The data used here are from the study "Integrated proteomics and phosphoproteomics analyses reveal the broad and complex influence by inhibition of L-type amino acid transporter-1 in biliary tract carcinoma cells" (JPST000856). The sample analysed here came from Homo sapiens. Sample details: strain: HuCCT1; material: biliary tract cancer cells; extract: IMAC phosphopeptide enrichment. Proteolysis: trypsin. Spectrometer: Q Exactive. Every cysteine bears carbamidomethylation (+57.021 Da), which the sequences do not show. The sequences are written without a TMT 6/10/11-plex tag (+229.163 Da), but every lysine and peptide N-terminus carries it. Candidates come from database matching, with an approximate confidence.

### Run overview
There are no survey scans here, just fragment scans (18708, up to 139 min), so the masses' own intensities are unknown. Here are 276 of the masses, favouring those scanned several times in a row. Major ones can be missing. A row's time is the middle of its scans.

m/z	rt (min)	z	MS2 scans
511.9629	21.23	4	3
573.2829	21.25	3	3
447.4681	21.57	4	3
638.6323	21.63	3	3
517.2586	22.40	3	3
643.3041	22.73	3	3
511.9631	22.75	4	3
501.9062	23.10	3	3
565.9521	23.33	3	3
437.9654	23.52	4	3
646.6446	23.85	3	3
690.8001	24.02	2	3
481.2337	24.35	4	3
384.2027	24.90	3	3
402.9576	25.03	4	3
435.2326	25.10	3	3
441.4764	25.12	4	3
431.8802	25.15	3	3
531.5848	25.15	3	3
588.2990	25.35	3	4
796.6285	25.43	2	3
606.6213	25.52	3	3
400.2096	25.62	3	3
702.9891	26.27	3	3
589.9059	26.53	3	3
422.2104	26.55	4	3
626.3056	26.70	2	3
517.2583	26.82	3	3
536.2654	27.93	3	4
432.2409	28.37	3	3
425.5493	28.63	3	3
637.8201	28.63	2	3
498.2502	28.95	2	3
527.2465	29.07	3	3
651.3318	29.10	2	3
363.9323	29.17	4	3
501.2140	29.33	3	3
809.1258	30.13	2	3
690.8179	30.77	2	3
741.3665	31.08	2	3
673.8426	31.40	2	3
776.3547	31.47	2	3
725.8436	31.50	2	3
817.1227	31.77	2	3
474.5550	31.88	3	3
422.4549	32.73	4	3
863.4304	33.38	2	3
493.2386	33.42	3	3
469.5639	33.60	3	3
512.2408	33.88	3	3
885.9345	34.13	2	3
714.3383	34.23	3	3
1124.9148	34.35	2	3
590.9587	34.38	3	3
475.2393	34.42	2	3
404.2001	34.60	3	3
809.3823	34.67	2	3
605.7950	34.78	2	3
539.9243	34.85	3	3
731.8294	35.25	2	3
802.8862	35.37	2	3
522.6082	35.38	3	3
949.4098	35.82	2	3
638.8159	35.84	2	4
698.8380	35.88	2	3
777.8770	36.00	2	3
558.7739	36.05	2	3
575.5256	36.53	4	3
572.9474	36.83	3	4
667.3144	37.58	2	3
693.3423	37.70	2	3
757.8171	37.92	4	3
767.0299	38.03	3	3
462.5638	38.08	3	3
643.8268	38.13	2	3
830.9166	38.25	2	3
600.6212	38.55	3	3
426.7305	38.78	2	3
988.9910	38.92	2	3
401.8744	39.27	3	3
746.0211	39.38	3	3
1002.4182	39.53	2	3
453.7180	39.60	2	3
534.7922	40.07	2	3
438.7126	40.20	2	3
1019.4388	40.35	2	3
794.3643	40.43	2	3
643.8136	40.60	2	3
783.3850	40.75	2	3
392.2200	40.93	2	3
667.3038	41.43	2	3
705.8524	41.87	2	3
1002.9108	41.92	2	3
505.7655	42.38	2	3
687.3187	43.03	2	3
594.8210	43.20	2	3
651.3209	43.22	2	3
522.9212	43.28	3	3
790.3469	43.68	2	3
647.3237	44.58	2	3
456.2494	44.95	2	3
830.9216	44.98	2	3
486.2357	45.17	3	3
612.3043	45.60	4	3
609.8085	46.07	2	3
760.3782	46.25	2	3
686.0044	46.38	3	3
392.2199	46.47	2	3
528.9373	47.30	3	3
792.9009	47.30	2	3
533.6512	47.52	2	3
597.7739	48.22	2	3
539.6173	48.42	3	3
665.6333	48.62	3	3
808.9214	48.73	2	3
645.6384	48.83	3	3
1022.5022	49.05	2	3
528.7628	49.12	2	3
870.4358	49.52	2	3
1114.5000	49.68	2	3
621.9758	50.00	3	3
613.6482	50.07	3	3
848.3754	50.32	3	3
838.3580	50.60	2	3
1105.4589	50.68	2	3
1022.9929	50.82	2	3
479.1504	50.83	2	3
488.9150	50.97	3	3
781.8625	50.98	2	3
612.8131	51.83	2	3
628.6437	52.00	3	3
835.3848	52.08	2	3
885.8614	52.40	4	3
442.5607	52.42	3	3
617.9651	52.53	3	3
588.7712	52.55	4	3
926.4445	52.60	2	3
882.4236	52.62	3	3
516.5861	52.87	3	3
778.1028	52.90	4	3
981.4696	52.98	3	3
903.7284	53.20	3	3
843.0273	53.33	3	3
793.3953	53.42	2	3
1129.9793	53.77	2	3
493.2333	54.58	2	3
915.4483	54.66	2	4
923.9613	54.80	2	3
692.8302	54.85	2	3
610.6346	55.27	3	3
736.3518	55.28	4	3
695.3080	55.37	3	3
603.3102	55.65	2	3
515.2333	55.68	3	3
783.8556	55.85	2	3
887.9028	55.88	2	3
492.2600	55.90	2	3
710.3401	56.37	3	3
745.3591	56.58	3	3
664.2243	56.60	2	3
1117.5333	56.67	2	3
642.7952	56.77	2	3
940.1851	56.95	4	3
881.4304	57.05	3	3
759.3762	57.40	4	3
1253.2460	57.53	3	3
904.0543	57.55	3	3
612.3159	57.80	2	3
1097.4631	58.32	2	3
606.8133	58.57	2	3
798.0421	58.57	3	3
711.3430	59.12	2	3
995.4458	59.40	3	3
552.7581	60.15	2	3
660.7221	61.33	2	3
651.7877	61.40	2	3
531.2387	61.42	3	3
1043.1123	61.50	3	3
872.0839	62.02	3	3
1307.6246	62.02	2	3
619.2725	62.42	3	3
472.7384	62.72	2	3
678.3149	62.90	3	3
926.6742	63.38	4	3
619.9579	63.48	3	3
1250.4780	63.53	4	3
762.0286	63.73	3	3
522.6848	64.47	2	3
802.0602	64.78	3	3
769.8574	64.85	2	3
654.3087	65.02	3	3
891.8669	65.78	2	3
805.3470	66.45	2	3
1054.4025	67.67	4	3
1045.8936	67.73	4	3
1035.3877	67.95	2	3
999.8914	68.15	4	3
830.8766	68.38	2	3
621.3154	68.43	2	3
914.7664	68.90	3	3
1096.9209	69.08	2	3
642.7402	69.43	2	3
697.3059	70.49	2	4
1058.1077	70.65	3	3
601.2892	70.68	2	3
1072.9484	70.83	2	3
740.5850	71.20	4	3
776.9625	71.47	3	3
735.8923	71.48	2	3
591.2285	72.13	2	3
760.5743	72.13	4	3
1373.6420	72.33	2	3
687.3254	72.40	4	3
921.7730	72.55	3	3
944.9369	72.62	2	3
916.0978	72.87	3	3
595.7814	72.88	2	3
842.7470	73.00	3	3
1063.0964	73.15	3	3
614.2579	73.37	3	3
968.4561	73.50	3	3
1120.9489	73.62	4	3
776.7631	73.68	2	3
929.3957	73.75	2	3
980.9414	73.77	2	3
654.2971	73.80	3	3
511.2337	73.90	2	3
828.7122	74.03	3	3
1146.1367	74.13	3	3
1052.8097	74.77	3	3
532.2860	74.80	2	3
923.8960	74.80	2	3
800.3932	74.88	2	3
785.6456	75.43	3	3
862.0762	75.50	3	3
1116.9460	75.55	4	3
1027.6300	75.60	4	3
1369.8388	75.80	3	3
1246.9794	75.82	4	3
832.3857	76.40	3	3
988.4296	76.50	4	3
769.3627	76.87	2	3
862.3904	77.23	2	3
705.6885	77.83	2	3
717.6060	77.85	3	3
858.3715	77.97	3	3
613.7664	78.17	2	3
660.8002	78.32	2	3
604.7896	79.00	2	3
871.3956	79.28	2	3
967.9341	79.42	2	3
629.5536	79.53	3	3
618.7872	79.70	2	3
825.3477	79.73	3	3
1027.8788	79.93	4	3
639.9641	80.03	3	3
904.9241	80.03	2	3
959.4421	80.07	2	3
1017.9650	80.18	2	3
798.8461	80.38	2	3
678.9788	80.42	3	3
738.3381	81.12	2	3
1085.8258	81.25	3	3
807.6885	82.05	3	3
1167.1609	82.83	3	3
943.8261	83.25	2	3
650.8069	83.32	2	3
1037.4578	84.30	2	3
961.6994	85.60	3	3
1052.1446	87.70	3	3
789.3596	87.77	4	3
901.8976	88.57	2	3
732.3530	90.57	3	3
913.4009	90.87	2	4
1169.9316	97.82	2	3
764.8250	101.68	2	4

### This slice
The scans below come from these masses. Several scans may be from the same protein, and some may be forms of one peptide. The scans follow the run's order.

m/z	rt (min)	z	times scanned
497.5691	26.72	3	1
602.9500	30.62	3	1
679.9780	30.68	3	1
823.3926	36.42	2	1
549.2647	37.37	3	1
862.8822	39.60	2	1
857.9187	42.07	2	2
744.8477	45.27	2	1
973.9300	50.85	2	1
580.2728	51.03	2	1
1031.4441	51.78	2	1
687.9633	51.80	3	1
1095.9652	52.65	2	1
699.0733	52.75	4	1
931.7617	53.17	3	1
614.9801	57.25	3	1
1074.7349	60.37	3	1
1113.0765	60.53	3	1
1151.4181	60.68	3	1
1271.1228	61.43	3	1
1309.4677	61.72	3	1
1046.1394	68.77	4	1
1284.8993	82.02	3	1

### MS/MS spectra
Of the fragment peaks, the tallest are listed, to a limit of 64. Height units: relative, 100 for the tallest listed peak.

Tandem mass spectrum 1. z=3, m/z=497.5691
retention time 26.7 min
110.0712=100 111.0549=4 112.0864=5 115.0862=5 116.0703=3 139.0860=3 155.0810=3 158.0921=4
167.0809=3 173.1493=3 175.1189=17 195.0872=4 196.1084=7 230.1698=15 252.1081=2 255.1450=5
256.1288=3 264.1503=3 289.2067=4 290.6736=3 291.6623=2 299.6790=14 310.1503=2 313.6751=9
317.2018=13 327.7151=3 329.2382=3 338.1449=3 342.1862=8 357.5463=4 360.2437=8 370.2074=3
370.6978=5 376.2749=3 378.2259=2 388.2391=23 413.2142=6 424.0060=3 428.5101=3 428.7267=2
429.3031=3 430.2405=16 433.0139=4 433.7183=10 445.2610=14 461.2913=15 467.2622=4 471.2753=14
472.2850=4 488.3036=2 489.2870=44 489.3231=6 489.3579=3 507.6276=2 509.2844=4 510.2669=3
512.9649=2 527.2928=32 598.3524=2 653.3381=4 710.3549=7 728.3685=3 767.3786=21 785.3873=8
Assigned peaks: {"imm H": 110.07, "imm R-NH3": 112.09, "int(PG)": 155.08, "y(1)-NH3": 158.09, "y(1)": 175.12, "int(HG)": 195.09, "whole tag": 230.17, "int(HGG)": 252.11, "y(5)-H2O^2": 255.15, "int(PGT)": 256.13, "y(5)^2": 264.15, "a(1)": 289.21, "int(ATH)": 310.15, "b(4)^2": 313.68, "b(1)": 317.20, "b(5)^2": 342.19, "a(2)": 360.24, "b(6)^2": 370.70, "b(2)": 388.24, "y(4)-NH3": 413.21, "y(4)": 430.24, "b(8)-H3PO4^2": 433.72, "a(3)": 461.29, "b(3)-H2O": 471.28, "b(3)": 489.29, "y(5)-H2O": 509.28, "y(5)-NH3": 510.27, "y(5)": 527.29, "y(7)-H3PO4": 653.34, "y(8)-H3PO4": 710.35, "y(9)-H3PO4": 767.38}
Top hit: SATHGGGS(ph)PPGTR [0.99]
Protein: Large proline-rich protein BAG6 (BAG6, P46379)

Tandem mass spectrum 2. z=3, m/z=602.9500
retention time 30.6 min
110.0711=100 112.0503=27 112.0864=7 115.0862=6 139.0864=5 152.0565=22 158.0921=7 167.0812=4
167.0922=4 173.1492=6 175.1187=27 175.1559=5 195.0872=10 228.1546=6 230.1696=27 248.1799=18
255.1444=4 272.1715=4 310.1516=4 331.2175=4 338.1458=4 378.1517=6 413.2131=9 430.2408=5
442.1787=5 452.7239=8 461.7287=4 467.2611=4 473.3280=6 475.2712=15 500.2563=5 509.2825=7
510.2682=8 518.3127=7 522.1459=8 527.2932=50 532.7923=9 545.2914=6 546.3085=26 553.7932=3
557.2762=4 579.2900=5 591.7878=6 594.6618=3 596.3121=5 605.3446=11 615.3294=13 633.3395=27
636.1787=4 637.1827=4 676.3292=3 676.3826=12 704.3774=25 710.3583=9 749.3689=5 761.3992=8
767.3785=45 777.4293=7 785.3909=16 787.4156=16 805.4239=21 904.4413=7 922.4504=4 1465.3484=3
Relative to scan 1, the neutral mass is about 316.14 Da heavier. Recurring here: that scan's y(1), y(4) and y(5). Moved by the same mass, divided by the ion's charge: scan 1's b(1) to 633.34 (b(5) here), b(2) to 704.38 (b(6) here), b(3) to 805.42 (b(7) here), b(5)^2 to 500.26 (b(9)^2 here).
Assigned peaks: {"imm H": 110.07, "imm R-NH3": 112.09, "y(1)-NH3": 158.09, "int(HG-CO)": 167.09, "y(1)": 175.12, "int(HG)": 195.09, "whole tag": 230.17, "y(5)-H2O^2": 255.14, "int(ATH)": 310.15, "b(1)": 331.22, "y(4)-NH3": 413.21, "y(4)": 430.24, "y(10)-H3PO4^2": 452.72, "b(3)": 475.27, "b(9)^2": 500.26, "y(5)-H2O": 509.28, "y(5)-NH3": 510.27, "a(4)": 518.31, "y(5)": 527.29, "b(4)": 546.31, "b(11)^2": 557.28, "b(12)-H3PO4^2": 591.79, "y(6)-H3PO4": 596.31, "a(5)": 605.34, "b(5)-H2O": 615.33, "b(5)": 633.34, "a(6)": 676.38, "b(6)": 704.38, "y(8)-H3PO4": 710.36, "y(9)-H3PO4": 767.38, "a(7)": 777.43, "b(7)-H2O": 787.42, "b(7)": 805.42, "y(10)-H3PO4": 904.44}
Top hit: TGSASATHGGGS(ph)PPGTR [0.99]
Protein: Large proline-rich protein BAG6 (BAG6, P46379)

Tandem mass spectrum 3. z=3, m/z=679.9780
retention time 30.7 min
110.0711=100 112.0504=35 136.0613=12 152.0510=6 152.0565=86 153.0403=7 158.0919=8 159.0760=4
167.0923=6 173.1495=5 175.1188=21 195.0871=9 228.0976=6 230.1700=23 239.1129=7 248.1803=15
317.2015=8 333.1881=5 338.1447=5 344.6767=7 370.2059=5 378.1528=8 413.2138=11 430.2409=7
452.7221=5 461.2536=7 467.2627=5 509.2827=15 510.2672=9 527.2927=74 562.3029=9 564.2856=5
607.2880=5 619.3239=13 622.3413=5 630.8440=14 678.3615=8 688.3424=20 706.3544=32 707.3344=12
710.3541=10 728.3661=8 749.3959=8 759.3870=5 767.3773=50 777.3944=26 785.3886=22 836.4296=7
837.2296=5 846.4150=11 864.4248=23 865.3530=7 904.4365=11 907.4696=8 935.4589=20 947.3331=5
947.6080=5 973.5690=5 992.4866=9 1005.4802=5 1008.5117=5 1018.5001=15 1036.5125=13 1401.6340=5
Against scan 2, the neutral mass is about 231.08 Da heavier. Recurring here: scan 2's y(1), y(4) and y(5). Moved by the same mass: scan 2's b(1) to 562.30 (b(4) here), b(3) to 706.35 (b(6) here), b(4) to 777.39 (b(7) here), b(5) to 864.42 (b(8) here), b(6) to 935.46 (b(9) here).
Assigned peaks: {"imm H": 110.07, "y(1)-NH3": 158.09, "int(GT)": 159.08, "int(HG-CO)": 167.09, "y(1)": 175.12, "int(HG)": 195.09, "whole tag": 230.17, "int(TH)": 239.11, "b(1)": 317.20, "y(3)": 333.19, "y(4)-NH3": 413.21, "y(4)": 430.24, "y(10)-H3PO4^2": 452.72, "b(3)": 461.25, "y(5)-H2O": 509.28, "y(5)-NH3": 510.27, "y(5)": 527.29, "b(4)": 562.30, "b(5)": 619.32, "a(6)": 678.36, "b(6)-H2O": 688.34, "b(6)": 706.35, "b(15)-H3PO4^2": 707.33, "y(8)-H3PO4": 710.35, "a(7)": 749.40, "b(7)-H2O": 759.39, "y(9)-H3PO4": 767.38, "b(7)": 777.39, "a(8)": 836.43, "b(8)-H2O": 846.42, "b(8)": 864.42, "y(9)": 865.35, "y(10)-H3PO4": 904.44, "a(9)": 907.47, "b(9)": 935.46, "y(11)-H3PO4": 1005.48, "a(10)": 1008.51, "b(10)-H2O": 1018.50, "b(10)": 1036.51}
Top hit: SSGTGSASATHGGGS(ph)PPGTR [0.99]
Protein: Large proline-rich protein BAG6 (BAG6, P46379)

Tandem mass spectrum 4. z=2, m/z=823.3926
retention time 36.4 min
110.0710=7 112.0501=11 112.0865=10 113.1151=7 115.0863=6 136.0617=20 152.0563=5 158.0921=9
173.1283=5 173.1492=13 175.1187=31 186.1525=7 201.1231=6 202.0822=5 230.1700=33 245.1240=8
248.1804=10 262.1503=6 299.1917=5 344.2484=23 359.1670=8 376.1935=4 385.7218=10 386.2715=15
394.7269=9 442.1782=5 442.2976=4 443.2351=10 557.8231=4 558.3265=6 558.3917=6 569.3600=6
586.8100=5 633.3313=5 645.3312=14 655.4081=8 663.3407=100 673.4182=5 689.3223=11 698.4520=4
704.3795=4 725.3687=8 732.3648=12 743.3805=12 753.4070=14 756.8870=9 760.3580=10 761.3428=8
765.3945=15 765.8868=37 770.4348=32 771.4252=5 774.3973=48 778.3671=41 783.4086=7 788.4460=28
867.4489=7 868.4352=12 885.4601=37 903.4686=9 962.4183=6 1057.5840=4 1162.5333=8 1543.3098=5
Assigned peaks: {"imm R-NH3": 112.09, "y(1)-NH3": 158.09, "y(1)": 175.12, "whole tag": 230.17, "y(2)-NH3": 245.12, "y(2)": 262.15, "y(3)-NH3": 359.17, "y(3)": 376.19, "b(1)": 386.27, "b(6)-H2O^2": 443.24, "a(3)": 558.39, "b(3)-NH3": 569.36, "b(9)-H3PO4^2": 586.81, "y(6)-H3PO4": 645.33, "b(4)-H2O": 655.41, "b(4)": 673.42, "y(7)-H3PO4": 760.36, "b(5)-H2O": 770.43, "b(5)-NH3": 771.43, "p-H3PO4^2": 774.40, "b(5)": 788.45, "b(6)-H2O": 885.46, "b(6)": 903.47, "y(9)-H3PO4": 962.42, "y(11)-H3PO4": 1162.53}
Top hit: RTVSDN(deam)S(ph)LSNSR [0.90]
Protein: Formin-binding protein 1 (FNBP1, Q96RU3)

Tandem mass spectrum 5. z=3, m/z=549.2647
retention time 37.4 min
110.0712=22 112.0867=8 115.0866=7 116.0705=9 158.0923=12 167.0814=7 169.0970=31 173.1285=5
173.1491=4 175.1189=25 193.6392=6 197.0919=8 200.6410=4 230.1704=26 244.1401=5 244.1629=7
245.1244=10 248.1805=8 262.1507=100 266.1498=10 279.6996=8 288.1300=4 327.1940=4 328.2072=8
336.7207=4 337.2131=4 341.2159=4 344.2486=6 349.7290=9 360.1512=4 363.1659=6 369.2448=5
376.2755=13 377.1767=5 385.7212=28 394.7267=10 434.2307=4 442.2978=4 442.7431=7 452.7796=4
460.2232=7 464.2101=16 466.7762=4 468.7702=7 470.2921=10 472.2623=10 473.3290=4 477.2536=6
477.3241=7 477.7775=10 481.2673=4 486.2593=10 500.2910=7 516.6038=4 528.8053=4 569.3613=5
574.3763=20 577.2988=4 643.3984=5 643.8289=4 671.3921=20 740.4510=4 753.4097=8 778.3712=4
Assigned peaks: {"imm R-NH3": 112.09, "y(1)-NH3": 158.09, "y(1)": 175.12, "b(1)^2": 193.64, "whole tag": 230.17, "y(2)-H2O": 244.14, "b(2)^2": 244.16, "y(2)-NH3": 245.12, "y(2)": 262.15, "b(4)-H2O^2": 328.21, "b(4)^2": 337.21, "y(3)-NH3": 360.15, "y(3)": 377.18, "b(5)-H2O^2": 385.72, "b(5)^2": 394.73, "b(6)-H2O^2": 442.74, "b(2)-NH3": 470.29, "b(7)-H2O^2": 486.26, "p-H3PO4^3": 516.60, "b(3)-NH3": 569.36, "b(10)-H3PO4^2": 643.83}
Top hit: RTVSDNSLS(ph)N(deam)SR [0.50]
Protein: Formin-binding protein 1 (FNBP1, Q96RU3), if the peptide is right

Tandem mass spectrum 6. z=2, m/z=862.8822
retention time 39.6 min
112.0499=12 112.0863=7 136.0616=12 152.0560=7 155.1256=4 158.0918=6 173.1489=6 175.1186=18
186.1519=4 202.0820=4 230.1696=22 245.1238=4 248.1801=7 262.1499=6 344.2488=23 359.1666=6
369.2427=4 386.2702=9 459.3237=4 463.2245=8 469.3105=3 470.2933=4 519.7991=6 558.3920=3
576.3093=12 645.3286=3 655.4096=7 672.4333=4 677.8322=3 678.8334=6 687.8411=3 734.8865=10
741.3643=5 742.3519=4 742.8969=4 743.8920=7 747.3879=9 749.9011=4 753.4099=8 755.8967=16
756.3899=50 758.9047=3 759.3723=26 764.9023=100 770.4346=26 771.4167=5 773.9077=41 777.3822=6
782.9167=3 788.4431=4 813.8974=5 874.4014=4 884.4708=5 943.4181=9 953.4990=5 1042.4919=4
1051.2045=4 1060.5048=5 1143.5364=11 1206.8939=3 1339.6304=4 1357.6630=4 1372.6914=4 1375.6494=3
Against scan 4, the neutral mass is about 78.98 Da heavier. Recurring here: that scan's b(1), y(1) and y(2).
Assigned peaks: {"imm R-NH3": 112.09, "y(1)-NH3": 158.09, "y(1)": 175.12, "whole tag": 230.17, "y(2)-NH3": 245.12, "y(2)": 262.15, "y(3)-NH3": 359.17, "b(1)": 386.27, "a(2)": 459.32, "y(4)": 463.22, "b(2)-H2O": 469.31, "b(2)-NH3": 470.29, "a(3)": 558.39, "y(5)": 576.31, "y(6)-H3PO4": 645.33, "b(4)-H3PO4": 655.41, "y(7)-H3PO4": 759.37, "b(5)-H3PO4": 770.43, "p-H3PO4^2": 813.90, "y(8)-H3PO4": 874.40, "b(6)-H3PO4": 884.47}
Top hit: RTVS(ph)DNS(ph)LSNSR [0.55]; alternatively RT(ph)VSDNS(ph)LSNSR [0.45]
Same sequence; the site is what is uncertain.
Protein: Formin-binding protein 1 (FNBP1, Q96RU3)

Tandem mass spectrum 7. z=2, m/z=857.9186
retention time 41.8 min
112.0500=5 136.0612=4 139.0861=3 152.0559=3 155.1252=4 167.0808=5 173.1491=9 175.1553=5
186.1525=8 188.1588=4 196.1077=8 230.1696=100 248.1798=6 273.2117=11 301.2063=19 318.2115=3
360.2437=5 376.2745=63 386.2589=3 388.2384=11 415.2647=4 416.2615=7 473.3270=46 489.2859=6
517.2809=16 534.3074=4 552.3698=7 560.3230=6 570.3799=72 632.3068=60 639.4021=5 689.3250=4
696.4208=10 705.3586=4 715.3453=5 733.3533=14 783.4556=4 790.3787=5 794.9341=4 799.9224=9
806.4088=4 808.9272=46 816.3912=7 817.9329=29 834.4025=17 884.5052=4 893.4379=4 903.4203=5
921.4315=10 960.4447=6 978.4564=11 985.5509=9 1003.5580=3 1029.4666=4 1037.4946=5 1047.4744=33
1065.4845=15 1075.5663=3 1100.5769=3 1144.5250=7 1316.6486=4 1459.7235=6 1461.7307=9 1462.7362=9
Assigned peaks: {"whole tag": 230.17, "a(1)": 273.21, "b(1)": 301.21, "a(2)": 360.24, "y(1)": 376.27, "b(2)": 388.24, "y(2)": 473.33, "a(3)": 489.29, "b(3)": 517.28, "y(3)-H2O": 552.37, "y(3)": 570.38, "b(4)": 632.31, "y(4)-H3PO4": 639.40, "y(5)-H3PO4": 696.42, "a(5)": 705.36, "b(5)-H2O": 715.35, "b(5)": 733.35, "y(6)-H3PO4": 783.46, "a(6)": 806.41, "p-H3PO4^2": 808.93, "b(6)-H2O": 816.39, "b(6)": 834.40, "y(7)-H3PO4": 884.51, "a(7)": 893.44, "b(7)-H2O": 903.42, "b(7)": 921.43, "b(8)-H2O": 960.44, "b(8)": 978.46, "y(8)-H3PO4": 985.55, "b(9)-H3PO4": 1047.47, "y(9)-H3PO4": 1100.58, "b(10)-H3PO4": 1144.53, "y(11)-H3PO4": 1316.65}
Top hit: ASEDTTSGS(ph)PPK [0.99]
Protein: Apoptosis inhibitor 5 (API5, Q9BZZ5)

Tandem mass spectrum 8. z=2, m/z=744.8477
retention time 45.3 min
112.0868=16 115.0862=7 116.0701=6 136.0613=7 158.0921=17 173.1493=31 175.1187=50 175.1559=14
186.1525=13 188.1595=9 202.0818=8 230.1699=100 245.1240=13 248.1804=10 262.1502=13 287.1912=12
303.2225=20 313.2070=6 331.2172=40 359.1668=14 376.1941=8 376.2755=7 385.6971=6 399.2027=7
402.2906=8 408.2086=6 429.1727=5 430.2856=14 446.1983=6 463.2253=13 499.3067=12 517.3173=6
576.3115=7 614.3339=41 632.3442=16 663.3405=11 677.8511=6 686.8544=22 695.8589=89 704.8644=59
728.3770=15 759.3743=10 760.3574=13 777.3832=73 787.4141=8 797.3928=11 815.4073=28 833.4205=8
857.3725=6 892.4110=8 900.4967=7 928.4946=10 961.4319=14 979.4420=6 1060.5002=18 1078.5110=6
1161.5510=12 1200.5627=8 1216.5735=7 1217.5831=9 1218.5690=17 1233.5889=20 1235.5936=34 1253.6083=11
Against scan 4, the neutral mass is about 157.09 Da lighter. The peaks in common include scan 4's y(1), y(2) and y(3).
Assigned peaks: {"imm R-NH3": 112.09, "y(1)-NH3": 158.09, "y(1)": 175.12, "int(NS)": 202.08, "whole tag": 230.17, "y(2)-NH3": 245.12, "y(2)": 262.15, "a(1)": 303.22, "b(1)": 331.22, "y(3)-NH3": 359.17, "y(3)": 376.19, "a(2)": 402.29, "b(2)": 430.29, "y(4)-NH3": 446.20, "y(4)": 463.23, "b(3)-H3PO4": 499.31, "y(5)": 576.31, "b(4)-H3PO4": 614.33, "y(6)": 663.34, "p-H3PO4^2": 695.86, "b(5)-H3PO4": 728.38, "y(7)-H2O": 759.37, "y(7)-NH3": 760.36, "y(7)": 777.38, "b(6)-H3PO4": 815.41, "y(8)": 892.41, "b(7)-H3PO4": 928.49, "y(9)-H3PO4": 961.43, "y(10)-H3PO4": 1060.50}
Top hit: TVS(ph)DNSLSNSR [0.99]
Protein: Formin-binding protein 1 (FNBP1, Q96RU3)

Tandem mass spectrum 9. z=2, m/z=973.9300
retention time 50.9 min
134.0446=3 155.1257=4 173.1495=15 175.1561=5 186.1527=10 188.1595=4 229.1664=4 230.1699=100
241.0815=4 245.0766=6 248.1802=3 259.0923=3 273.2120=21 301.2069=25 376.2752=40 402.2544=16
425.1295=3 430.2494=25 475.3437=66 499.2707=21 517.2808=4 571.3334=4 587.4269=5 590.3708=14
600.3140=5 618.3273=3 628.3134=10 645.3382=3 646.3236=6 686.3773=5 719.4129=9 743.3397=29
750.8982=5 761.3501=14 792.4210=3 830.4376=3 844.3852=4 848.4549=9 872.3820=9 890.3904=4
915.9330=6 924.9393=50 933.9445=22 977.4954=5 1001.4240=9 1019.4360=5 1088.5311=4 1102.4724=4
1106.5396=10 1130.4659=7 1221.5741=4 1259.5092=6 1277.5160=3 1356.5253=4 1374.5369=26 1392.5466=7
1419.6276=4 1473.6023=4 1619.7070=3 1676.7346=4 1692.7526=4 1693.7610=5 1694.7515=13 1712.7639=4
Assigned peaks: {"whole tag": 230.17, "int(EE-H2O)": 241.08, "int(ED)": 245.08, "int(EE)": 259.09, "a(1)": 273.21, "b(1)": 301.21, "y(1)": 376.28, "a(2)": 402.25, "b(2)": 430.25, "y(2)": 475.34, "b(3)-H3PO4": 499.27, "y(3)": 590.37, "b(4)-H3PO4": 628.31, "y(4)": 719.41, "b(5)-H3PO4": 743.34, "y(5)-H2O": 830.44, "y(5)": 848.45, "b(6)-H3PO4": 872.38, "p-H3PO4^2": 924.94, "y(6)": 977.50, "b(7)-H3PO4": 1001.42, "y(7)-H2O": 1088.53, "y(7)": 1106.54, "b(8)-H3PO4": 1130.47, "y(8)": 1221.57, "b(9)-H3PO4": 1259.51, "b(10)-H3PO4": 1374.54, "y(10)-H3PO4": 1419.63, "b(11)-H3PO4": 1473.60}
Top hit: AES(ph)EDEEEEDVK [0.99]
Protein: Nucleophosmin (NPM1, P06748)

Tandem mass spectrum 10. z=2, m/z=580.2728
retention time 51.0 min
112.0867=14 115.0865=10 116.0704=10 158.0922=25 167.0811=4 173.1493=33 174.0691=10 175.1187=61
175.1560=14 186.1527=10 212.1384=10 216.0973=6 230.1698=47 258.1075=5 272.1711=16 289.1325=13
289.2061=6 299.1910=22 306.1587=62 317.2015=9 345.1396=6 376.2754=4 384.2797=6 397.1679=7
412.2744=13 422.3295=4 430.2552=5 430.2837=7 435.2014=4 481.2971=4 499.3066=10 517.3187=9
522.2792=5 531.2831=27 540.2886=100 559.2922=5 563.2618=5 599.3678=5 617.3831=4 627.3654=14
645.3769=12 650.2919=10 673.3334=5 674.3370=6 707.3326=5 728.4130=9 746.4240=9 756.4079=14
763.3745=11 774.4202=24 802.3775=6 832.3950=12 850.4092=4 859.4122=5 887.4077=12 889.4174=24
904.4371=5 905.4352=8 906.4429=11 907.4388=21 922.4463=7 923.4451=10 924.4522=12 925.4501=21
Assigned peaks: {"imm R-NH3": 112.09, "y(1)-NH3": 158.09, "y(1)": 175.12, "whole tag": 230.17, "y(2)-NH3": 289.13, "y(2)": 306.16, "int(SQE)": 345.14, "b(1)": 397.17, "b(2)-H3PO4": 412.27, "y(3)": 435.20, "b(3)-H3PO4": 499.31, "p-H3PO4^2": 531.28, "y(4)": 563.26, "b(4)-H3PO4": 627.37, "y(5)": 650.29, "b(4)-H2O": 707.33, "b(5)-H3PO4": 756.41, "y(6)": 763.37}
Top hit: S(ph)LSQEMR [0.98]
Protein: FERM domain-containing protein 3 (FRMD3, A2A2Y4)

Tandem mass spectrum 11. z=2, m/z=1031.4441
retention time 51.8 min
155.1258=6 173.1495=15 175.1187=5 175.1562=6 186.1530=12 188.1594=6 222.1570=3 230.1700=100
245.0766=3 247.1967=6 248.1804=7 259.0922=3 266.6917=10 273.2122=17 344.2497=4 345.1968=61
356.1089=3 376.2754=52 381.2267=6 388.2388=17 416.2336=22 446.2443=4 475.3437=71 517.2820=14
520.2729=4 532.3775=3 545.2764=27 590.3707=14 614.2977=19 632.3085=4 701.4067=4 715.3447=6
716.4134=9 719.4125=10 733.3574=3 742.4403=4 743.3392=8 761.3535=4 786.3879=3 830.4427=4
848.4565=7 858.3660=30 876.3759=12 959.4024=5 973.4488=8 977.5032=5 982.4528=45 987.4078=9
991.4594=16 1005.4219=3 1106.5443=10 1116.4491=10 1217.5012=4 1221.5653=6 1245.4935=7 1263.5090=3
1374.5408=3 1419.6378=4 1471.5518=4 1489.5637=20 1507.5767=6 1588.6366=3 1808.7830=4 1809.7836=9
Relative to scan 9, the neutral mass is about 115.03 Da heavier. The peaks in common include scan 9's y(1), y(2), y(3), y(4), y(5), y(6), y(7) and y(8). Shifted by that mass: scan 9's b(1) to 416.23 (b(2) here), b(2) to 545.28 (b(3) here).
Assigned peaks: {"whole tag": 230.17, "int(ED)": 245.08, "int(EE)": 259.09, "b(1)": 345.20, "y(1)": 376.28, "a(2)": 388.24, "b(2)": 416.23, "y(2)": 475.34, "a(3)": 517.28, "b(3)": 545.28, "y(3)": 590.37, "b(4)-H3PO4": 614.30, "y(4)-H2O": 701.41, "y(4)": 719.41, "b(5)-H3PO4": 743.34, "y(5)-H2O": 830.44, "y(5)": 848.46, "b(6)-H3PO4": 858.37, "y(6)": 977.50, "p-H3PO4^2": 982.45, "b(7)-H3PO4": 987.41, "y(7)": 1106.54, "b(8)-H3PO4": 1116.45, "y(8)": 1221.57, "b(9)-H3PO4": 1245.49, "b(10)-H3PO4": 1374.54, "y(10)-H3PO4": 1419.64, "b(11)-H3PO4": 1489.56, "b(12)-H3PO4": 1588.64}
Top hit: DAES(ph)EDEEEEDVK [0.99]
Protein: Nucleophosmin (NPM1, P06748)

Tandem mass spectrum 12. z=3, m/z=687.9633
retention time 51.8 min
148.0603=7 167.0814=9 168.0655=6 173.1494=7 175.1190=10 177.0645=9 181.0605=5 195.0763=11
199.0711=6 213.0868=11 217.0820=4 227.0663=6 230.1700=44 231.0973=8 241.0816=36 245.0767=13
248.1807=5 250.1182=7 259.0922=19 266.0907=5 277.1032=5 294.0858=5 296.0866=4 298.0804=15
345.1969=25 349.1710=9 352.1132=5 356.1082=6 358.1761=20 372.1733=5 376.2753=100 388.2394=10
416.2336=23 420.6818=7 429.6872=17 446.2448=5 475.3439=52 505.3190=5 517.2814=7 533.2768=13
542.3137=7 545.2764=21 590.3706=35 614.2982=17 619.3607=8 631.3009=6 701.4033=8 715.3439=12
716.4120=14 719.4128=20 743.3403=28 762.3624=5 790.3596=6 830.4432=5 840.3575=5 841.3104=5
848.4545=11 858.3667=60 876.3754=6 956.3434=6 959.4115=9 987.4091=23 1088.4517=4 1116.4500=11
The same neutral mass as scan 11, at another charge and at about the same time. Shared peaks include that scan's b(1), b(2), b(3), y(1), y(2), y(3), y(4) and y(5).
Assigned peaks: {"int(ED-CO)": 217.08, "int(ED-H2O)": 227.07, "whole tag": 230.17, "int(EE-CO)": 231.10, "int(EE-H2O)": 241.08, "int(ED)": 245.08, "int(EE)": 259.09, "b(1)": 345.20, "y(1)": 376.28, "a(2)": 388.24, "b(2)": 416.23, "y(2)": 475.34, "a(3)": 517.28, "b(3)": 545.28, "y(3)": 590.37, "b(4)-H3PO4": 614.30, "y(4)-H2O": 701.40, "y(4)": 719.41, "b(5)-H3PO4": 743.34, "y(5)-H2O": 830.44, "b(5)": 841.31, "y(5)": 848.45, "b(6)-H3PO4": 858.37, "b(6)": 956.34, "b(7)-H3PO4": 987.41, "b(8)-H3PO4": 1116.45}
Top hit: DAES(ph)EDEEEEDVK [0.99]
Protein: Nucleophosmin (NPM1, P06748)

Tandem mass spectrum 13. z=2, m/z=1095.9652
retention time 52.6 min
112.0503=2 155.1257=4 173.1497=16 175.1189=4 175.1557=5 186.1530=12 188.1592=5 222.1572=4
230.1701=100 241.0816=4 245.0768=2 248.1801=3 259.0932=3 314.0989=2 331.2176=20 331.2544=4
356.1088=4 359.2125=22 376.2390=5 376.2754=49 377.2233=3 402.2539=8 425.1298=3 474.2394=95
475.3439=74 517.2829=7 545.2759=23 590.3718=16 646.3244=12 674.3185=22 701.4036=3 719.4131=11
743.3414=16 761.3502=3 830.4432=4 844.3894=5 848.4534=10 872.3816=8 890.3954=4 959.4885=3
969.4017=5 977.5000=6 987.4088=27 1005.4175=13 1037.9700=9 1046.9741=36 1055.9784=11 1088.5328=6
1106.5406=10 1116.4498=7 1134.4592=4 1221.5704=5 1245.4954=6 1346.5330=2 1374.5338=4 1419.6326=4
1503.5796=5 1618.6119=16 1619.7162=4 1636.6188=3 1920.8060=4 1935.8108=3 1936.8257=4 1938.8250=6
Against scan 11, the neutral mass is about 129.04 Da heavier. Shared peaks include scan 11's y(1), y(2), y(3), y(4), y(5), y(6), y(7) and y(8). Shifted by that mass: that scan's b(1) to 474.24 (b(2) here), b(2) to 545.28 (b(3) here), b(3) to 674.32 (b(4) here).
Assigned peaks: {"whole tag": 230.17, "int(EE-H2O)": 241.08, "int(ED)": 245.08, "int(EE)": 259.09, "a(1)": 331.22, "b(1)": 359.21, "y(1)": 376.28, "b(2)": 474.24, "y(2)": 475.34, "a(3)": 517.28, "b(3)": 545.28, "y(3)": 590.37, "a(4)": 646.32, "b(4)": 674.32, "y(4)-H2O": 701.40, "y(4)": 719.41, "b(5)-H3PO4": 743.34, "y(5)-H2O": 830.44, "y(5)": 848.45, "b(6)-H3PO4": 872.38, "y(6)-H2O": 959.49, "y(6)": 977.50, "b(7)-H3PO4": 987.41, "p-H3PO4^2": 1046.97, "y(7)-H2O": 1088.53, "y(7)": 1106.54, "b(8)-H3PO4": 1116.45, "y(8)": 1221.57, "b(9)-H3PO4": 1245.50, "b(10)-H3PO4": 1374.53, "y(10)-H3PO4": 1419.63, "b(11)-H3PO4": 1503.58, "b(12)-H3PO4": 1618.61, "y(12)-H3PO4": 1619.72}
Top hit: EDAES(ph)EDEEEEDVK [0.99]
Protein: Nucleophosmin (NPM1, P06748)

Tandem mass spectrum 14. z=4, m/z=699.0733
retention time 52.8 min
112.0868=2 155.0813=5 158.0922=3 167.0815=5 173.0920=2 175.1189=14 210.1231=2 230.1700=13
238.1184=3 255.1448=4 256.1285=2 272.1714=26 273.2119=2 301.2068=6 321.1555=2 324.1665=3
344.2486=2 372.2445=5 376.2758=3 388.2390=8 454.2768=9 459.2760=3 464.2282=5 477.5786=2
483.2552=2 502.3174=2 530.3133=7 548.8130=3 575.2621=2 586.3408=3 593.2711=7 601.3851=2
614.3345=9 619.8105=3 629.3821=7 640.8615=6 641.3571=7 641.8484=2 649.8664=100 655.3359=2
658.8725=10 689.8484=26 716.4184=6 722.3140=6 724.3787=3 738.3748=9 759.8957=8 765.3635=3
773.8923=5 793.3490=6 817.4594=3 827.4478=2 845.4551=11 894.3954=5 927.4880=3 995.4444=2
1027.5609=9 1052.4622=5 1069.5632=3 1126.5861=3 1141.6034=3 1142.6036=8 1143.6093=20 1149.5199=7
Assigned peaks: {"imm R-NH3": 112.09, "y(1)-NH3": 158.09, "y(1)": 175.12, "whole tag": 230.17, "int(PGT-H2O)": 238.12, "int(PGT)": 256.13, "a(1)": 273.21, "b(1)": 301.21, "b(2)": 388.24, "y(4)": 464.23, "y(11)^2": 575.26, "a(4)": 586.34, "y(5)": 593.27, "b(4)": 614.33, "b(10)^2": 655.34, "b(11)-H3PO4^2": 689.85, "y(6)": 722.31, "b(12)-H3PO4^2": 738.37, "b(13)-H3PO4^2": 773.89, "y(7)": 793.35, "y(8)": 894.40, "y(9)": 995.44, "y(10)": 1052.46, "y(11)": 1149.52}
Top hit: ASPEPQRENAS(ph)PAPGTTAEEAMSR [0.99]
Protein: Large proline-rich protein BAG6 (BAG6, P46379)

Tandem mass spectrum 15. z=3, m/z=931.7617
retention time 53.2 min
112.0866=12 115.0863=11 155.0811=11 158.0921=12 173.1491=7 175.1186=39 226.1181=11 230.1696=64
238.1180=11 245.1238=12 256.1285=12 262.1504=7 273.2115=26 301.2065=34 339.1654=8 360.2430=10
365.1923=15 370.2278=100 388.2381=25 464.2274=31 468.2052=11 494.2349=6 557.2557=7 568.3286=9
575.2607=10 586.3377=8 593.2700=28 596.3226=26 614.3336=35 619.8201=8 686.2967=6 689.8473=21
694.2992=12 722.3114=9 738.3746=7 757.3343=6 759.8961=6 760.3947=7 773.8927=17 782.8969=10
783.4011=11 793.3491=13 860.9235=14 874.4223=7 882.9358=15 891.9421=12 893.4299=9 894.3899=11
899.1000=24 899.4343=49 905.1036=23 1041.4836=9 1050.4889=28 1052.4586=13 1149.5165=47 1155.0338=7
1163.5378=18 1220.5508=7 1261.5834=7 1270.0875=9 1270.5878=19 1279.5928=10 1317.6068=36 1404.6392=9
Same neutral mass as scan 14, at another charge and at about the same time. A modification may sit on another residue here, which would move the fragments between the two sites. The peaks in common include that scan's y(4), y(5), y(6), y(7), y(8), y(10), y(11) and y(11)^2.
Assigned peaks: {"imm R-NH3": 112.09, "int(PG)": 155.08, "y(1)-NH3": 158.09, "y(1)": 175.12, "int(PQ)": 226.12, "whole tag": 230.17, "int(ASP-H2O)": 238.12, "y(2)-NH3": 245.12, "int(ASP)": 256.13, "y(2)": 262.15, "a(1)": 273.21, "b(1)": 301.21, "b(2)-H3PO4": 370.23, "y(4)": 464.23, "b(2)": 468.21, "int(PGTTAE)": 557.26, "y(11)^2": 575.26, "y(5)": 593.27, "b(4)-H3PO4": 596.32, "b(11)-H3PO4^2": 689.85, "b(4)": 694.30, "y(6)": 722.31, "b(12)-H3PO4^2": 738.37, "b(13)-H3PO4^2": 773.89, "y(7)": 793.35, "y(8)": 894.39, "p-H3PO4^3": 899.10, "p-H3PO4^3 isotope": 899.43, "y(20)-H2O^2": 1041.48, "y(20)^2": 1050.49, "y(10)": 1052.46, "y(11)": 1149.52, "y(22)-NH3^2": 1155.03, "y(22)^2": 1163.54, "y(12)": 1220.55, "y(13)": 1317.61, "y(14)": 1404.64}
Top hit: AS(ph)PEPQRENASPAPGTTAEEAMSR [0.98]
Protein: Large proline-rich protein BAG6 (BAG6, P46379)

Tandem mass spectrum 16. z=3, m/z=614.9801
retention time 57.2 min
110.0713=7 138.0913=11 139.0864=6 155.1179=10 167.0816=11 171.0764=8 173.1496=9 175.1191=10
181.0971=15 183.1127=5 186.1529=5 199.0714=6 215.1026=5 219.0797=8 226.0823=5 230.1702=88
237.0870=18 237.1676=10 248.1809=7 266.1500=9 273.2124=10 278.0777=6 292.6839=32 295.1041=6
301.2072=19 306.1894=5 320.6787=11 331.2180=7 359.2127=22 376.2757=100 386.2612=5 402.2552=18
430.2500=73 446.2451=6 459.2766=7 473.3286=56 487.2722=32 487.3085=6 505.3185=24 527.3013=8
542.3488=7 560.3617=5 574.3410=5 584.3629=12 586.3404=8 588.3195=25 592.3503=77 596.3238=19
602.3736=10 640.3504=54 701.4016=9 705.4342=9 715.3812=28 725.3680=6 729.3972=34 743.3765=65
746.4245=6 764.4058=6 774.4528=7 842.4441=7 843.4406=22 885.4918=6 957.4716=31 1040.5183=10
Assigned peaks: {"whole tag": 230.17, "a(1)": 331.22, "b(1)": 359.21, "y(1)": 376.28, "a(2)": 459.28, "b(2)": 487.27, "y(2)-H2O": 487.31, "y(2)": 505.32, "y(3)-H2O": 574.34, "a(3)": 588.32, "y(3)": 592.35, "a(4)": 701.40, "y(4)": 705.43, "b(4)": 729.40, "y(5)-H3PO4": 774.45, "b(5)": 843.44, "b(7)-H3PO4": 1040.52}
Top hit: EQELNQS(ph)ISEK [0.99]
Protein: Thyroid receptor-interacting protein 11 (TRIP11, Q15643)

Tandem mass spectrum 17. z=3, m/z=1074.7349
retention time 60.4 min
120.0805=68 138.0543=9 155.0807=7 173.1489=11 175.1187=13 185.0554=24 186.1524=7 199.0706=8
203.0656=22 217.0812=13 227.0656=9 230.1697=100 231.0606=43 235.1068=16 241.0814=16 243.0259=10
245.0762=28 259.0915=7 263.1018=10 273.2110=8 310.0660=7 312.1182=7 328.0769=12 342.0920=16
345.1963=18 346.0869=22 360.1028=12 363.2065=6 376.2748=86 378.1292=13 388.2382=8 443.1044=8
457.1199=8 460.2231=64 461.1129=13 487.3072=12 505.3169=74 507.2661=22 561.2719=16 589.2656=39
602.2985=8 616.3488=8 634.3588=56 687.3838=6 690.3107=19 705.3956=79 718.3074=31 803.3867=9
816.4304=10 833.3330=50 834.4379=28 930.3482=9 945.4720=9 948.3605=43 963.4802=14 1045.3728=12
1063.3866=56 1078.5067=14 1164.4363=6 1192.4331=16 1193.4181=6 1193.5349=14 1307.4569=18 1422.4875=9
Assigned peaks: {"imm F": 120.08, "int(DD-CO)": 203.07, "int(DE-CO)": 217.08, "int(DE-H2O)": 227.07, "whole tag": 230.17, "int(DD)": 231.06, "int(DF-CO)": 235.11, "int(EE-H2O)": 241.08, "int(DE)": 245.08, "int(EE)": 259.09, "int(DF)": 263.10, "int(EDD-H2O)": 342.09, "b(1)": 345.20, "int(DDD)": 346.09, "int(EDD)": 360.10, "y(1)": 376.27, "int(DDF)": 378.13, "b(2)": 460.22, "int(DDDD)": 461.11, "y(2)-H2O": 487.31, "y(2)": 505.32, "a(3)": 561.27, "b(3)": 589.27, "y(3)-H2O": 616.35, "y(3)": 634.36, "y(4)-H2O": 687.38, "a(4)": 690.31, "y(4)": 705.40, "b(4)": 718.31, "y(5)-H2O": 816.43, "b(5)": 833.33, "y(5)": 834.44, "b(6)-H2O": 930.35, "y(6)-H2O": 945.47, "b(6)": 948.36, "y(6)": 963.48, "b(7)-H2O": 1045.37, "b(7)": 1063.39, "y(7)": 1078.51, "a(8)": 1164.44, "b(8)": 1192.43, "y(8)": 1193.53, "b(9)": 1307.46, "b(10)": 1422.49}
Top hit: DDEEDDDEDDDDDDFDDEEAEEK [0.99]
Protein: Nucleophosmin (NPM1, P06748)

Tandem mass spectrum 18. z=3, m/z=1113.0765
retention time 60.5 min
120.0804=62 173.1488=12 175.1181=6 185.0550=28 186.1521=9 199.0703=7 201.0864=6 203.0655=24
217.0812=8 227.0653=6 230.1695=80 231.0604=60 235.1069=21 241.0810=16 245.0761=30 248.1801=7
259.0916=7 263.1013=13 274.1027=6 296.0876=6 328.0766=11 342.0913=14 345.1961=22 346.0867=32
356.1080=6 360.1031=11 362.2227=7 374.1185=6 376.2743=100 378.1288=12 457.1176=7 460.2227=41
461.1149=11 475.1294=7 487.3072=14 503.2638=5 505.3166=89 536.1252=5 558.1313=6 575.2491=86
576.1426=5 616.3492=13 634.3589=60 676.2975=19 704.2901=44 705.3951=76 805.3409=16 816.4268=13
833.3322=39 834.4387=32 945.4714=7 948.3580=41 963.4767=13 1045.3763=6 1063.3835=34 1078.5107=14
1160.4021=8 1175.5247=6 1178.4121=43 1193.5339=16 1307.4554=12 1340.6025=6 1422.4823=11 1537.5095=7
Relative to scan 17, this peptide measures about 115.02 Da heavier. The peaks in common include that scan's y(1), y(2), y(3), y(4), y(5), y(6), y(7) and y(8). Moved by the same mass: that scan's b(3) to 704.29 (b(4) here), b(4) to 833.33 (b(5) here), b(5) to 948.36 (b(6) here), b(6) to 1063.38 (b(7) here), b(7) to 1178.41 (b(8) here).
Assigned peaks: {"imm F": 120.08, "int(EA)": 201.09, "int(DD-CO)": 203.07, "int(DE-CO)": 217.08, "int(DE-H2O)": 227.07, "whole tag": 230.17, "int(DD)": 231.06, "int(DF-CO)": 235.11, "int(EE-H2O)": 241.08, "int(DE)": 245.08, "int(EE)": 259.09, "int(DF)": 263.10, "int(DDE-H2O)": 342.09, "b(1)": 345.20, "int(DDD)": 346.09, "int(DEE-H2O)": 356.11, "int(DDE)": 360.10, "int(DEE)": 374.12, "y(1)": 376.27, "int(DDF)": 378.13, "b(2)": 460.22, "int(DDDD)": 461.11, "int(EDDD)": 475.13, "y(2)-H2O": 487.31, "y(2)": 505.32, "b(3)": 575.25, "y(3)-H2O": 616.35, "y(3)": 634.36, "a(4)": 676.30, "b(4)": 704.29, "y(4)": 705.40, "a(5)": 805.34, "y(5)-H2O": 816.43, "b(5)": 833.33, "y(5)": 834.44, "y(6)-H2O": 945.47, "b(6)": 948.36, "y(6)": 963.48, "b(7)-H2O": 1045.38, "b(7)": 1063.38, "y(7)": 1078.51, "b(8)-H2O": 1160.40, "y(8)-H2O": 1175.52, "b(8)": 1178.41, "y(8)": 1193.53, "b(9)": 1307.46, "y(9)": 1340.60, "b(10)": 1422.48, "b(11)": 1537.51}
Top hit: DDDEEDDDEDDDDDDFDDEEAEEK [0.99]
Protein: Nucleophosmin (NPM1, P06748)

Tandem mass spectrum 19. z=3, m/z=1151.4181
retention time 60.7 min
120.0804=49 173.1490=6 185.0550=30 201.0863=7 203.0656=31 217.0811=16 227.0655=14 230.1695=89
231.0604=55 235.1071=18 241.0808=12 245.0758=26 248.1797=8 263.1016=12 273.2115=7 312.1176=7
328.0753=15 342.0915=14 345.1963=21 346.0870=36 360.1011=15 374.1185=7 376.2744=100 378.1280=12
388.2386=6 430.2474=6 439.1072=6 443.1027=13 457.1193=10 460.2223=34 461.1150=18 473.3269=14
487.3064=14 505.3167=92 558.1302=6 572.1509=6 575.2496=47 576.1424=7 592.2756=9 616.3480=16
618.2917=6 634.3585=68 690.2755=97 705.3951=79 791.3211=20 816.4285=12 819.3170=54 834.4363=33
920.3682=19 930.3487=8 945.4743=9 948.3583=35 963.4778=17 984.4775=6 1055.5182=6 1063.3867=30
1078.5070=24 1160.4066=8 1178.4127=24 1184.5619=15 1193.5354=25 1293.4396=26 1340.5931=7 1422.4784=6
Relative to scan 18, the neutral mass is about 115.02 Da heavier. Recurring here: that scan's y(2), y(3), y(4), y(5), y(6), y(7), y(8) and y(9). Shifted by that mass: scan 18's b(4) to 819.32 (b(5) here), b(5) to 948.36 (b(6) here), b(6) to 1063.39 (b(7) here), b(7) to 1178.41 (b(8) here), b(8) to 1293.44 (b(9) here).
Assigned peaks: {"imm F": 120.08, "int(EA)": 201.09, "int(DD-CO)": 203.07, "int(DE-CO)": 217.08, "int(DE-H2O)": 227.07, "whole tag": 230.17, "int(DD)": 231.06, "int(DF-CO)": 235.11, "int(DE)": 245.08, "int(DF)": 263.10, "int(DDE-H2O)": 342.09, "b(1)": 345.20, "int(DDD)": 346.09, "int(DDE)": 360.10, "int(DEE)": 374.12, "y(1)": 376.27, "int(DDF)": 378.13, "b(2)": 460.22, "int(DDDD)": 461.12, "y(2)-H2O": 487.31, "y(2)": 505.32, "b(3)": 575.25, "y(3)-H2O": 616.35, "y(3)": 634.36, "b(4)": 690.28, "y(4)": 705.40, "a(5)": 791.32, "y(5)-H2O": 816.43, "b(5)": 819.32, "y(5)": 834.44, "a(6)": 920.37, "b(6)-H2O": 930.35, "y(6)-H2O": 945.47, "b(6)": 948.36, "y(6)": 963.48, "b(7)": 1063.39, "y(7)": 1078.51, "b(8)-H2O": 1160.41, "b(8)": 1178.41, "y(8)": 1193.54, "b(9)": 1293.44, "y(9)": 1340.59, "b(10)": 1422.48}
Top hit: DDDDEEDDDEDDDDDDFDDEEAEEK [0.99]
Protein: Nucleophosmin (NPM1, P06748)

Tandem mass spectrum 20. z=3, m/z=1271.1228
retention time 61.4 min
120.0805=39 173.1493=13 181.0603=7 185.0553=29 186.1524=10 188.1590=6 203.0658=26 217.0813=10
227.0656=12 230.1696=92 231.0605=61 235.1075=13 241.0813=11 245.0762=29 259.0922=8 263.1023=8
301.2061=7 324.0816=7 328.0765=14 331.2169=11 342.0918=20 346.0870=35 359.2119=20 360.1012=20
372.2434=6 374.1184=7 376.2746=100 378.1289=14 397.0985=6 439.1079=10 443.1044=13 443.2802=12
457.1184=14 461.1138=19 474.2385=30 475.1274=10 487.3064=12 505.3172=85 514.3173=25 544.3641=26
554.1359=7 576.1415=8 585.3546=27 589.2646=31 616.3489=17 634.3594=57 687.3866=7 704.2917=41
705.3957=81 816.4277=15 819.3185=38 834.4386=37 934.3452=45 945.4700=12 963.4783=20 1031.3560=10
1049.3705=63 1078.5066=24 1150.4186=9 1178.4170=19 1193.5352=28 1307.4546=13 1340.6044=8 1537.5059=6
Relative to scan 19, this peptide measures about 359.11 Da heavier. The peaks in common include that scan's y(2), y(3), y(4), y(5), y(6), y(7), y(8) and y(9). Shifted by that mass: that scan's b(2) to 819.32 (b(5) here), b(3) to 934.35 (b(6) here), b(4) to 1049.37 (b(7) here), b(5) to 1178.42 (b(8) here), b(6) to 1307.45 (b(9) here).
Assigned peaks: {"imm F": 120.08, "int(DD-CO)": 203.07, "int(DE-CO)": 217.08, "int(DE-H2O)": 227.07, "whole tag": 230.17, "int(DD)": 231.06, "int(DF-CO)": 235.11, "int(EE-H2O)": 241.08, "int(DE)": 245.08, "int(EE)": 259.09, "int(DF)": 263.10, "a(1)": 331.22, "int(DDE-H2O)": 342.09, "int(DDD)": 346.09, "b(1)": 359.21, "int(DDE)": 360.10, "int(DEE)": 374.12, "y(1)": 376.27, "int(DDF)": 378.13, "int(DDDD)": 461.11, "b(2)": 474.24, "int(DDDE)": 475.13, "y(2)-H2O": 487.31, "y(2)": 505.32, "b(3)": 589.26, "y(3)-H2O": 616.35, "y(3)": 634.36, "y(4)-H2O": 687.39, "b(4)": 704.29, "y(4)": 705.40, "y(5)-H2O": 816.43, "b(5)": 819.32, "y(5)": 834.44, "b(6)": 934.35, "y(6)-H2O": 945.47, "y(6)": 963.48, "b(7)-H2O": 1031.36, "b(7)": 1049.37, "y(7)": 1078.51, "a(8)": 1150.42, "b(8)": 1178.42, "y(8)": 1193.54, "b(9)": 1307.45, "y(9)": 1340.60, "b(11)": 1537.51}
Top hit: EDDDDDDEEDDDEDDDDDDFDDEEAEEK [0.99]
Protein: Nucleophosmin (NPM1, P06748)

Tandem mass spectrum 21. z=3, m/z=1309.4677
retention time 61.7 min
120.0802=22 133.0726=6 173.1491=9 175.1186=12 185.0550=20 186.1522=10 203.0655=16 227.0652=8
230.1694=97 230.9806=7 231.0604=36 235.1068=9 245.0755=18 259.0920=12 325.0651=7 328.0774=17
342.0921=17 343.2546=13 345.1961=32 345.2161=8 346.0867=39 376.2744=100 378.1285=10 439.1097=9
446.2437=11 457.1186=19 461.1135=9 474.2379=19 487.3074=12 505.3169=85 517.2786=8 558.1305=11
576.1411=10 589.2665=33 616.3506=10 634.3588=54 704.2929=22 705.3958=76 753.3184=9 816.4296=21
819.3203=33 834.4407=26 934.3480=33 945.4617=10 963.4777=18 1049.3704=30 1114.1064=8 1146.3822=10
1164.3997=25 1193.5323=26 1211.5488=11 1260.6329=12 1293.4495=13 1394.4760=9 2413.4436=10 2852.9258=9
Compared with scan 20, this peptide measures about 115.03 Da heavier. Recurring here: scan 20's y(1), y(2), y(3), y(4), y(5), y(6) and y(8). Moved by the same mass: that scan's b(1) to 474.24 (b(2) here), b(2) to 589.27 (b(3) here), b(3) to 704.29 (b(4) here), b(4) to 819.32 (b(5) here), b(5) to 934.35 (b(6) here).
Assigned peaks: {"imm F": 120.08, "int(DD-CO)": 203.07, "int(ED-H2O)": 227.07, "whole tag": 230.17, "int(DD)": 231.06, "int(ED)": 245.08, "int(EE)": 259.09, "b(1)": 345.20, "int(DDD)": 346.09, "y(1)": 376.27, "int(DDF)": 378.13, "a(2)": 446.24, "int(DDDD)": 461.11, "b(2)": 474.24, "y(2)-H2O": 487.31, "y(2)": 505.32, "b(3)": 589.27, "y(3)-H2O": 616.35, "y(3)": 634.36, "b(4)": 704.29, "y(4)": 705.40, "y(5)-H2O": 816.43, "b(5)": 819.32, "y(5)": 834.44, "b(6)": 934.35, "y(6)-H2O": 945.46, "y(6)": 963.48, "b(7)": 1049.37, "b(8)-H2O": 1146.38, "b(8)": 1164.40, "y(8)": 1193.53, "b(9)": 1293.45}
Top hit: DEDDDDDDEEDDDEDDDDDDFDDEEAEEK [0.99]
Protein: Nucleophosmin (NPM1, P06748)

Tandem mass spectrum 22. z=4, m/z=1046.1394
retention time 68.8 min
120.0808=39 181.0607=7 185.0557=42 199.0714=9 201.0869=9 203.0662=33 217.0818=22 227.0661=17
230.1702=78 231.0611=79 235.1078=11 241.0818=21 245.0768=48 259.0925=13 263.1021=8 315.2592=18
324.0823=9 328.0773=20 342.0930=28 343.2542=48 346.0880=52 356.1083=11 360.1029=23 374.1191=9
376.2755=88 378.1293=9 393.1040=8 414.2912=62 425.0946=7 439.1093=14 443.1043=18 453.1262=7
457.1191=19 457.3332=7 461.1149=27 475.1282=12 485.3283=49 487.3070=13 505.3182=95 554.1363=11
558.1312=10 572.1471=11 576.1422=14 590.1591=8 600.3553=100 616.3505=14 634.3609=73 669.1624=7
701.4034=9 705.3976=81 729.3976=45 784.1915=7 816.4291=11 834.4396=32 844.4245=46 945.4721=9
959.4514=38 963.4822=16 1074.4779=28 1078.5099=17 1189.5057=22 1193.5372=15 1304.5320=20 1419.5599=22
Compared with scan 21, the neutral mass is about 255.15 Da heavier. Recurring here: that scan's y(1), y(2), y(3), y(4), y(5), y(6) and y(8). Shifted by that mass: that scan's b(1) to 600.36 (b(4) here), b(2) to 729.40 (b(5) here), b(3) to 844.42 (b(6) here), b(4) to 959.45 (b(7) here), b(5) to 1074.48 (b(8) here).
Assigned peaks: {"imm F": 120.08, "int(EA)": 201.09, "int(DD-CO)": 203.07, "int(DE-CO)": 217.08, "int(DE-H2O)": 227.07, "whole tag": 230.17, "int(DD)": 231.06, "int(DF-CO)": 235.11, "int(EE-H2O)": 241.08, "int(DE)": 245.08, "int(EE)": 259.09, "int(DF)": 263.10, "a(1)": 315.26, "int(DED-H2O)": 342.09, "b(1)": 343.25, "int(DDD)": 346.09, "int(DEE-H2O)": 356.11, "int(DED)": 360.10, "int(DEE)": 374.12, "y(1)": 376.28, "int(DDF)": 378.13, "b(2)": 414.29, "a(3)": 457.33, "int(DDDD)": 461.11, "int(DEDD)": 475.13, "b(3)": 485.33, "y(2)-H2O": 487.31, "y(2)": 505.32, "b(4)": 600.36, "y(3)-H2O": 616.35, "y(3)": 634.36, "a(5)": 701.40, "y(4)": 705.40, "b(5)": 729.40, "y(5)-H2O": 816.43, "y(5)": 834.44, "b(6)": 844.42, "y(6)-H2O": 945.47, "b(7)": 959.45, "y(6)": 963.48, "b(8)": 1074.48, "y(7)": 1078.51, "b(9)": 1189.51, "y(8)": 1193.54, "b(10)": 1304.53, "b(11)": 1419.56}
Top hit: LAADEDDDDDDEEDDDEDDDDDDFDDEEAEEK [0.99]
Protein: Nucleophosmin (NPM1, P06748)

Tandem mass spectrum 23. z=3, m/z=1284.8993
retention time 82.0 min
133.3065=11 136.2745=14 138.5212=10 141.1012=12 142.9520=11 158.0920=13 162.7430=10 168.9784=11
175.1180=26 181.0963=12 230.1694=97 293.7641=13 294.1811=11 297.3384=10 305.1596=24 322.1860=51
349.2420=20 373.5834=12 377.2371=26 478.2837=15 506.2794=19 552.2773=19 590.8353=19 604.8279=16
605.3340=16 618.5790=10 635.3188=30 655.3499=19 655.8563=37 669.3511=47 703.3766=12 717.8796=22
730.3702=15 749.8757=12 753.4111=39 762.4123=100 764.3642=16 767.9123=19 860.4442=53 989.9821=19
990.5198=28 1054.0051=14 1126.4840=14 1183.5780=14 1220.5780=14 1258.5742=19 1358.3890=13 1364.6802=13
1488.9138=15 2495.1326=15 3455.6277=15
Assigned peaks: {"y(1)-NH3": 158.09, "y(1)": 175.12, "whole tag": 230.17, "y(2)-NH3": 305.16, "y(2)": 322.19, "a(1)": 349.24, "b(1)": 377.24, "a(2)": 478.28, "b(2)": 506.28, "y(4)": 552.28, "b(6)^2": 604.83, "b(6)^2 isotope": 605.33, "b(3)": 635.32, "b(7)^2": 669.35, "int(EESK)": 703.38, "b(8)^2": 717.88, "y(6)": 762.41, "b(4)": 764.36, "b(11)^2": 860.44, "y(8)": 990.52, "b(14)^2": 1054.01, "y(10)": 1220.58}
Top hit: FEEESKEPVADEEEEDS(ph)DDDVEPITEFR [0.99]
Protein: Methylosome subunit pICln (CLNS1A, P54105)

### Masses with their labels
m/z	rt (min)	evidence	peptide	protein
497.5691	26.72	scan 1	SATHGGGS(ph)PPGTR	BAG6
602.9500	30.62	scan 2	TGSASATHGGGS(ph)PPGTR	BAG6
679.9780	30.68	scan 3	SSGTGSASATHGGGS(ph)PPGTR	BAG6
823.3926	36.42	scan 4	RTVSDN(deam)S(ph)LSNSR	FNBP1
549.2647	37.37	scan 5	RTVSDNSLS(ph)N(deam)SR (uncertain)	FNBP1, if the peptide is right
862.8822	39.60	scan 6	RTVS(ph)DNS(ph)LSNSR (site uncertain)	FNBP1
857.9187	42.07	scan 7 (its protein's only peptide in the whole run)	ASEDTTSGS(ph)PPK	API5 (rests on one peptide)
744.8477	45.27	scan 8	TVS(ph)DNSLSNSR	FNBP1
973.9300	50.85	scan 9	AES(ph)EDEEEEDVK	NPM1
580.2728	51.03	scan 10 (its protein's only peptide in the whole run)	S(ph)LSQEMR	FRMD3 (rests on one peptide)
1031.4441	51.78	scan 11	DAES(ph)EDEEEEDVK	NPM1
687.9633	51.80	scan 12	DAES(ph)EDEEEEDVK	NPM1
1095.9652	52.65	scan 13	EDAES(ph)EDEEEEDVK	NPM1
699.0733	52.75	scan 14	ASPEPQRENAS(ph)PAPGTTAEEAMSR	BAG6
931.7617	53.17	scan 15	AS(ph)PEPQRENASPAPGTTAEEAMSR	BAG6
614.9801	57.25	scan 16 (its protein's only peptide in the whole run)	EQELNQS(ph)ISEK	TRIP11 (rests on one peptide)
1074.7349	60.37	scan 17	DDEEDDDEDDDDDDFDDEEAEEK	NPM1
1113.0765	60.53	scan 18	DDDEEDDDEDDDDDDFDDEEAEEK	NPM1
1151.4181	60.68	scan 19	DDDDEEDDDEDDDDDDFDDEEAEEK	NPM1
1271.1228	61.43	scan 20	EDDDDDDEEDDDEDDDDDDFDDEEAEEK	NPM1
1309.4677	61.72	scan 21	DEDDDDDDEEDDDEDDDDDDFDDEEAEEK	NPM1
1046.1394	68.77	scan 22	LAADEDDDDDDEEDDDEDDDDDDFDDEEAEEK	NPM1
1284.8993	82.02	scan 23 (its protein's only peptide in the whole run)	FEEESKEPVADEEEEDS(ph)DDDVEPITEFR	CLNS1A (rests on one peptide)

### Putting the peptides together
- Scans 1, 2, 3, 14 and 15: 4 peptides of Large proline-rich protein BAG6 (BAG6, P46379). These scans cover residues 99-118 and 963-986 of its 1132 residues.
- Scans 4, 6 and 8: 2 peptides of Formin-binding protein 1 (FNBP1, Q96RU3). These scans cover residues 293-304 of its 617 residues. Scan 5 may belong here too.
- Scans 9, 11, 12, 13, 17, 18, 19, 20, 21 and 22: 9 peptides of Nucleophosmin (NPM1, P06748). These scans cover residues 121-134 and 158-189 of its 294 residues.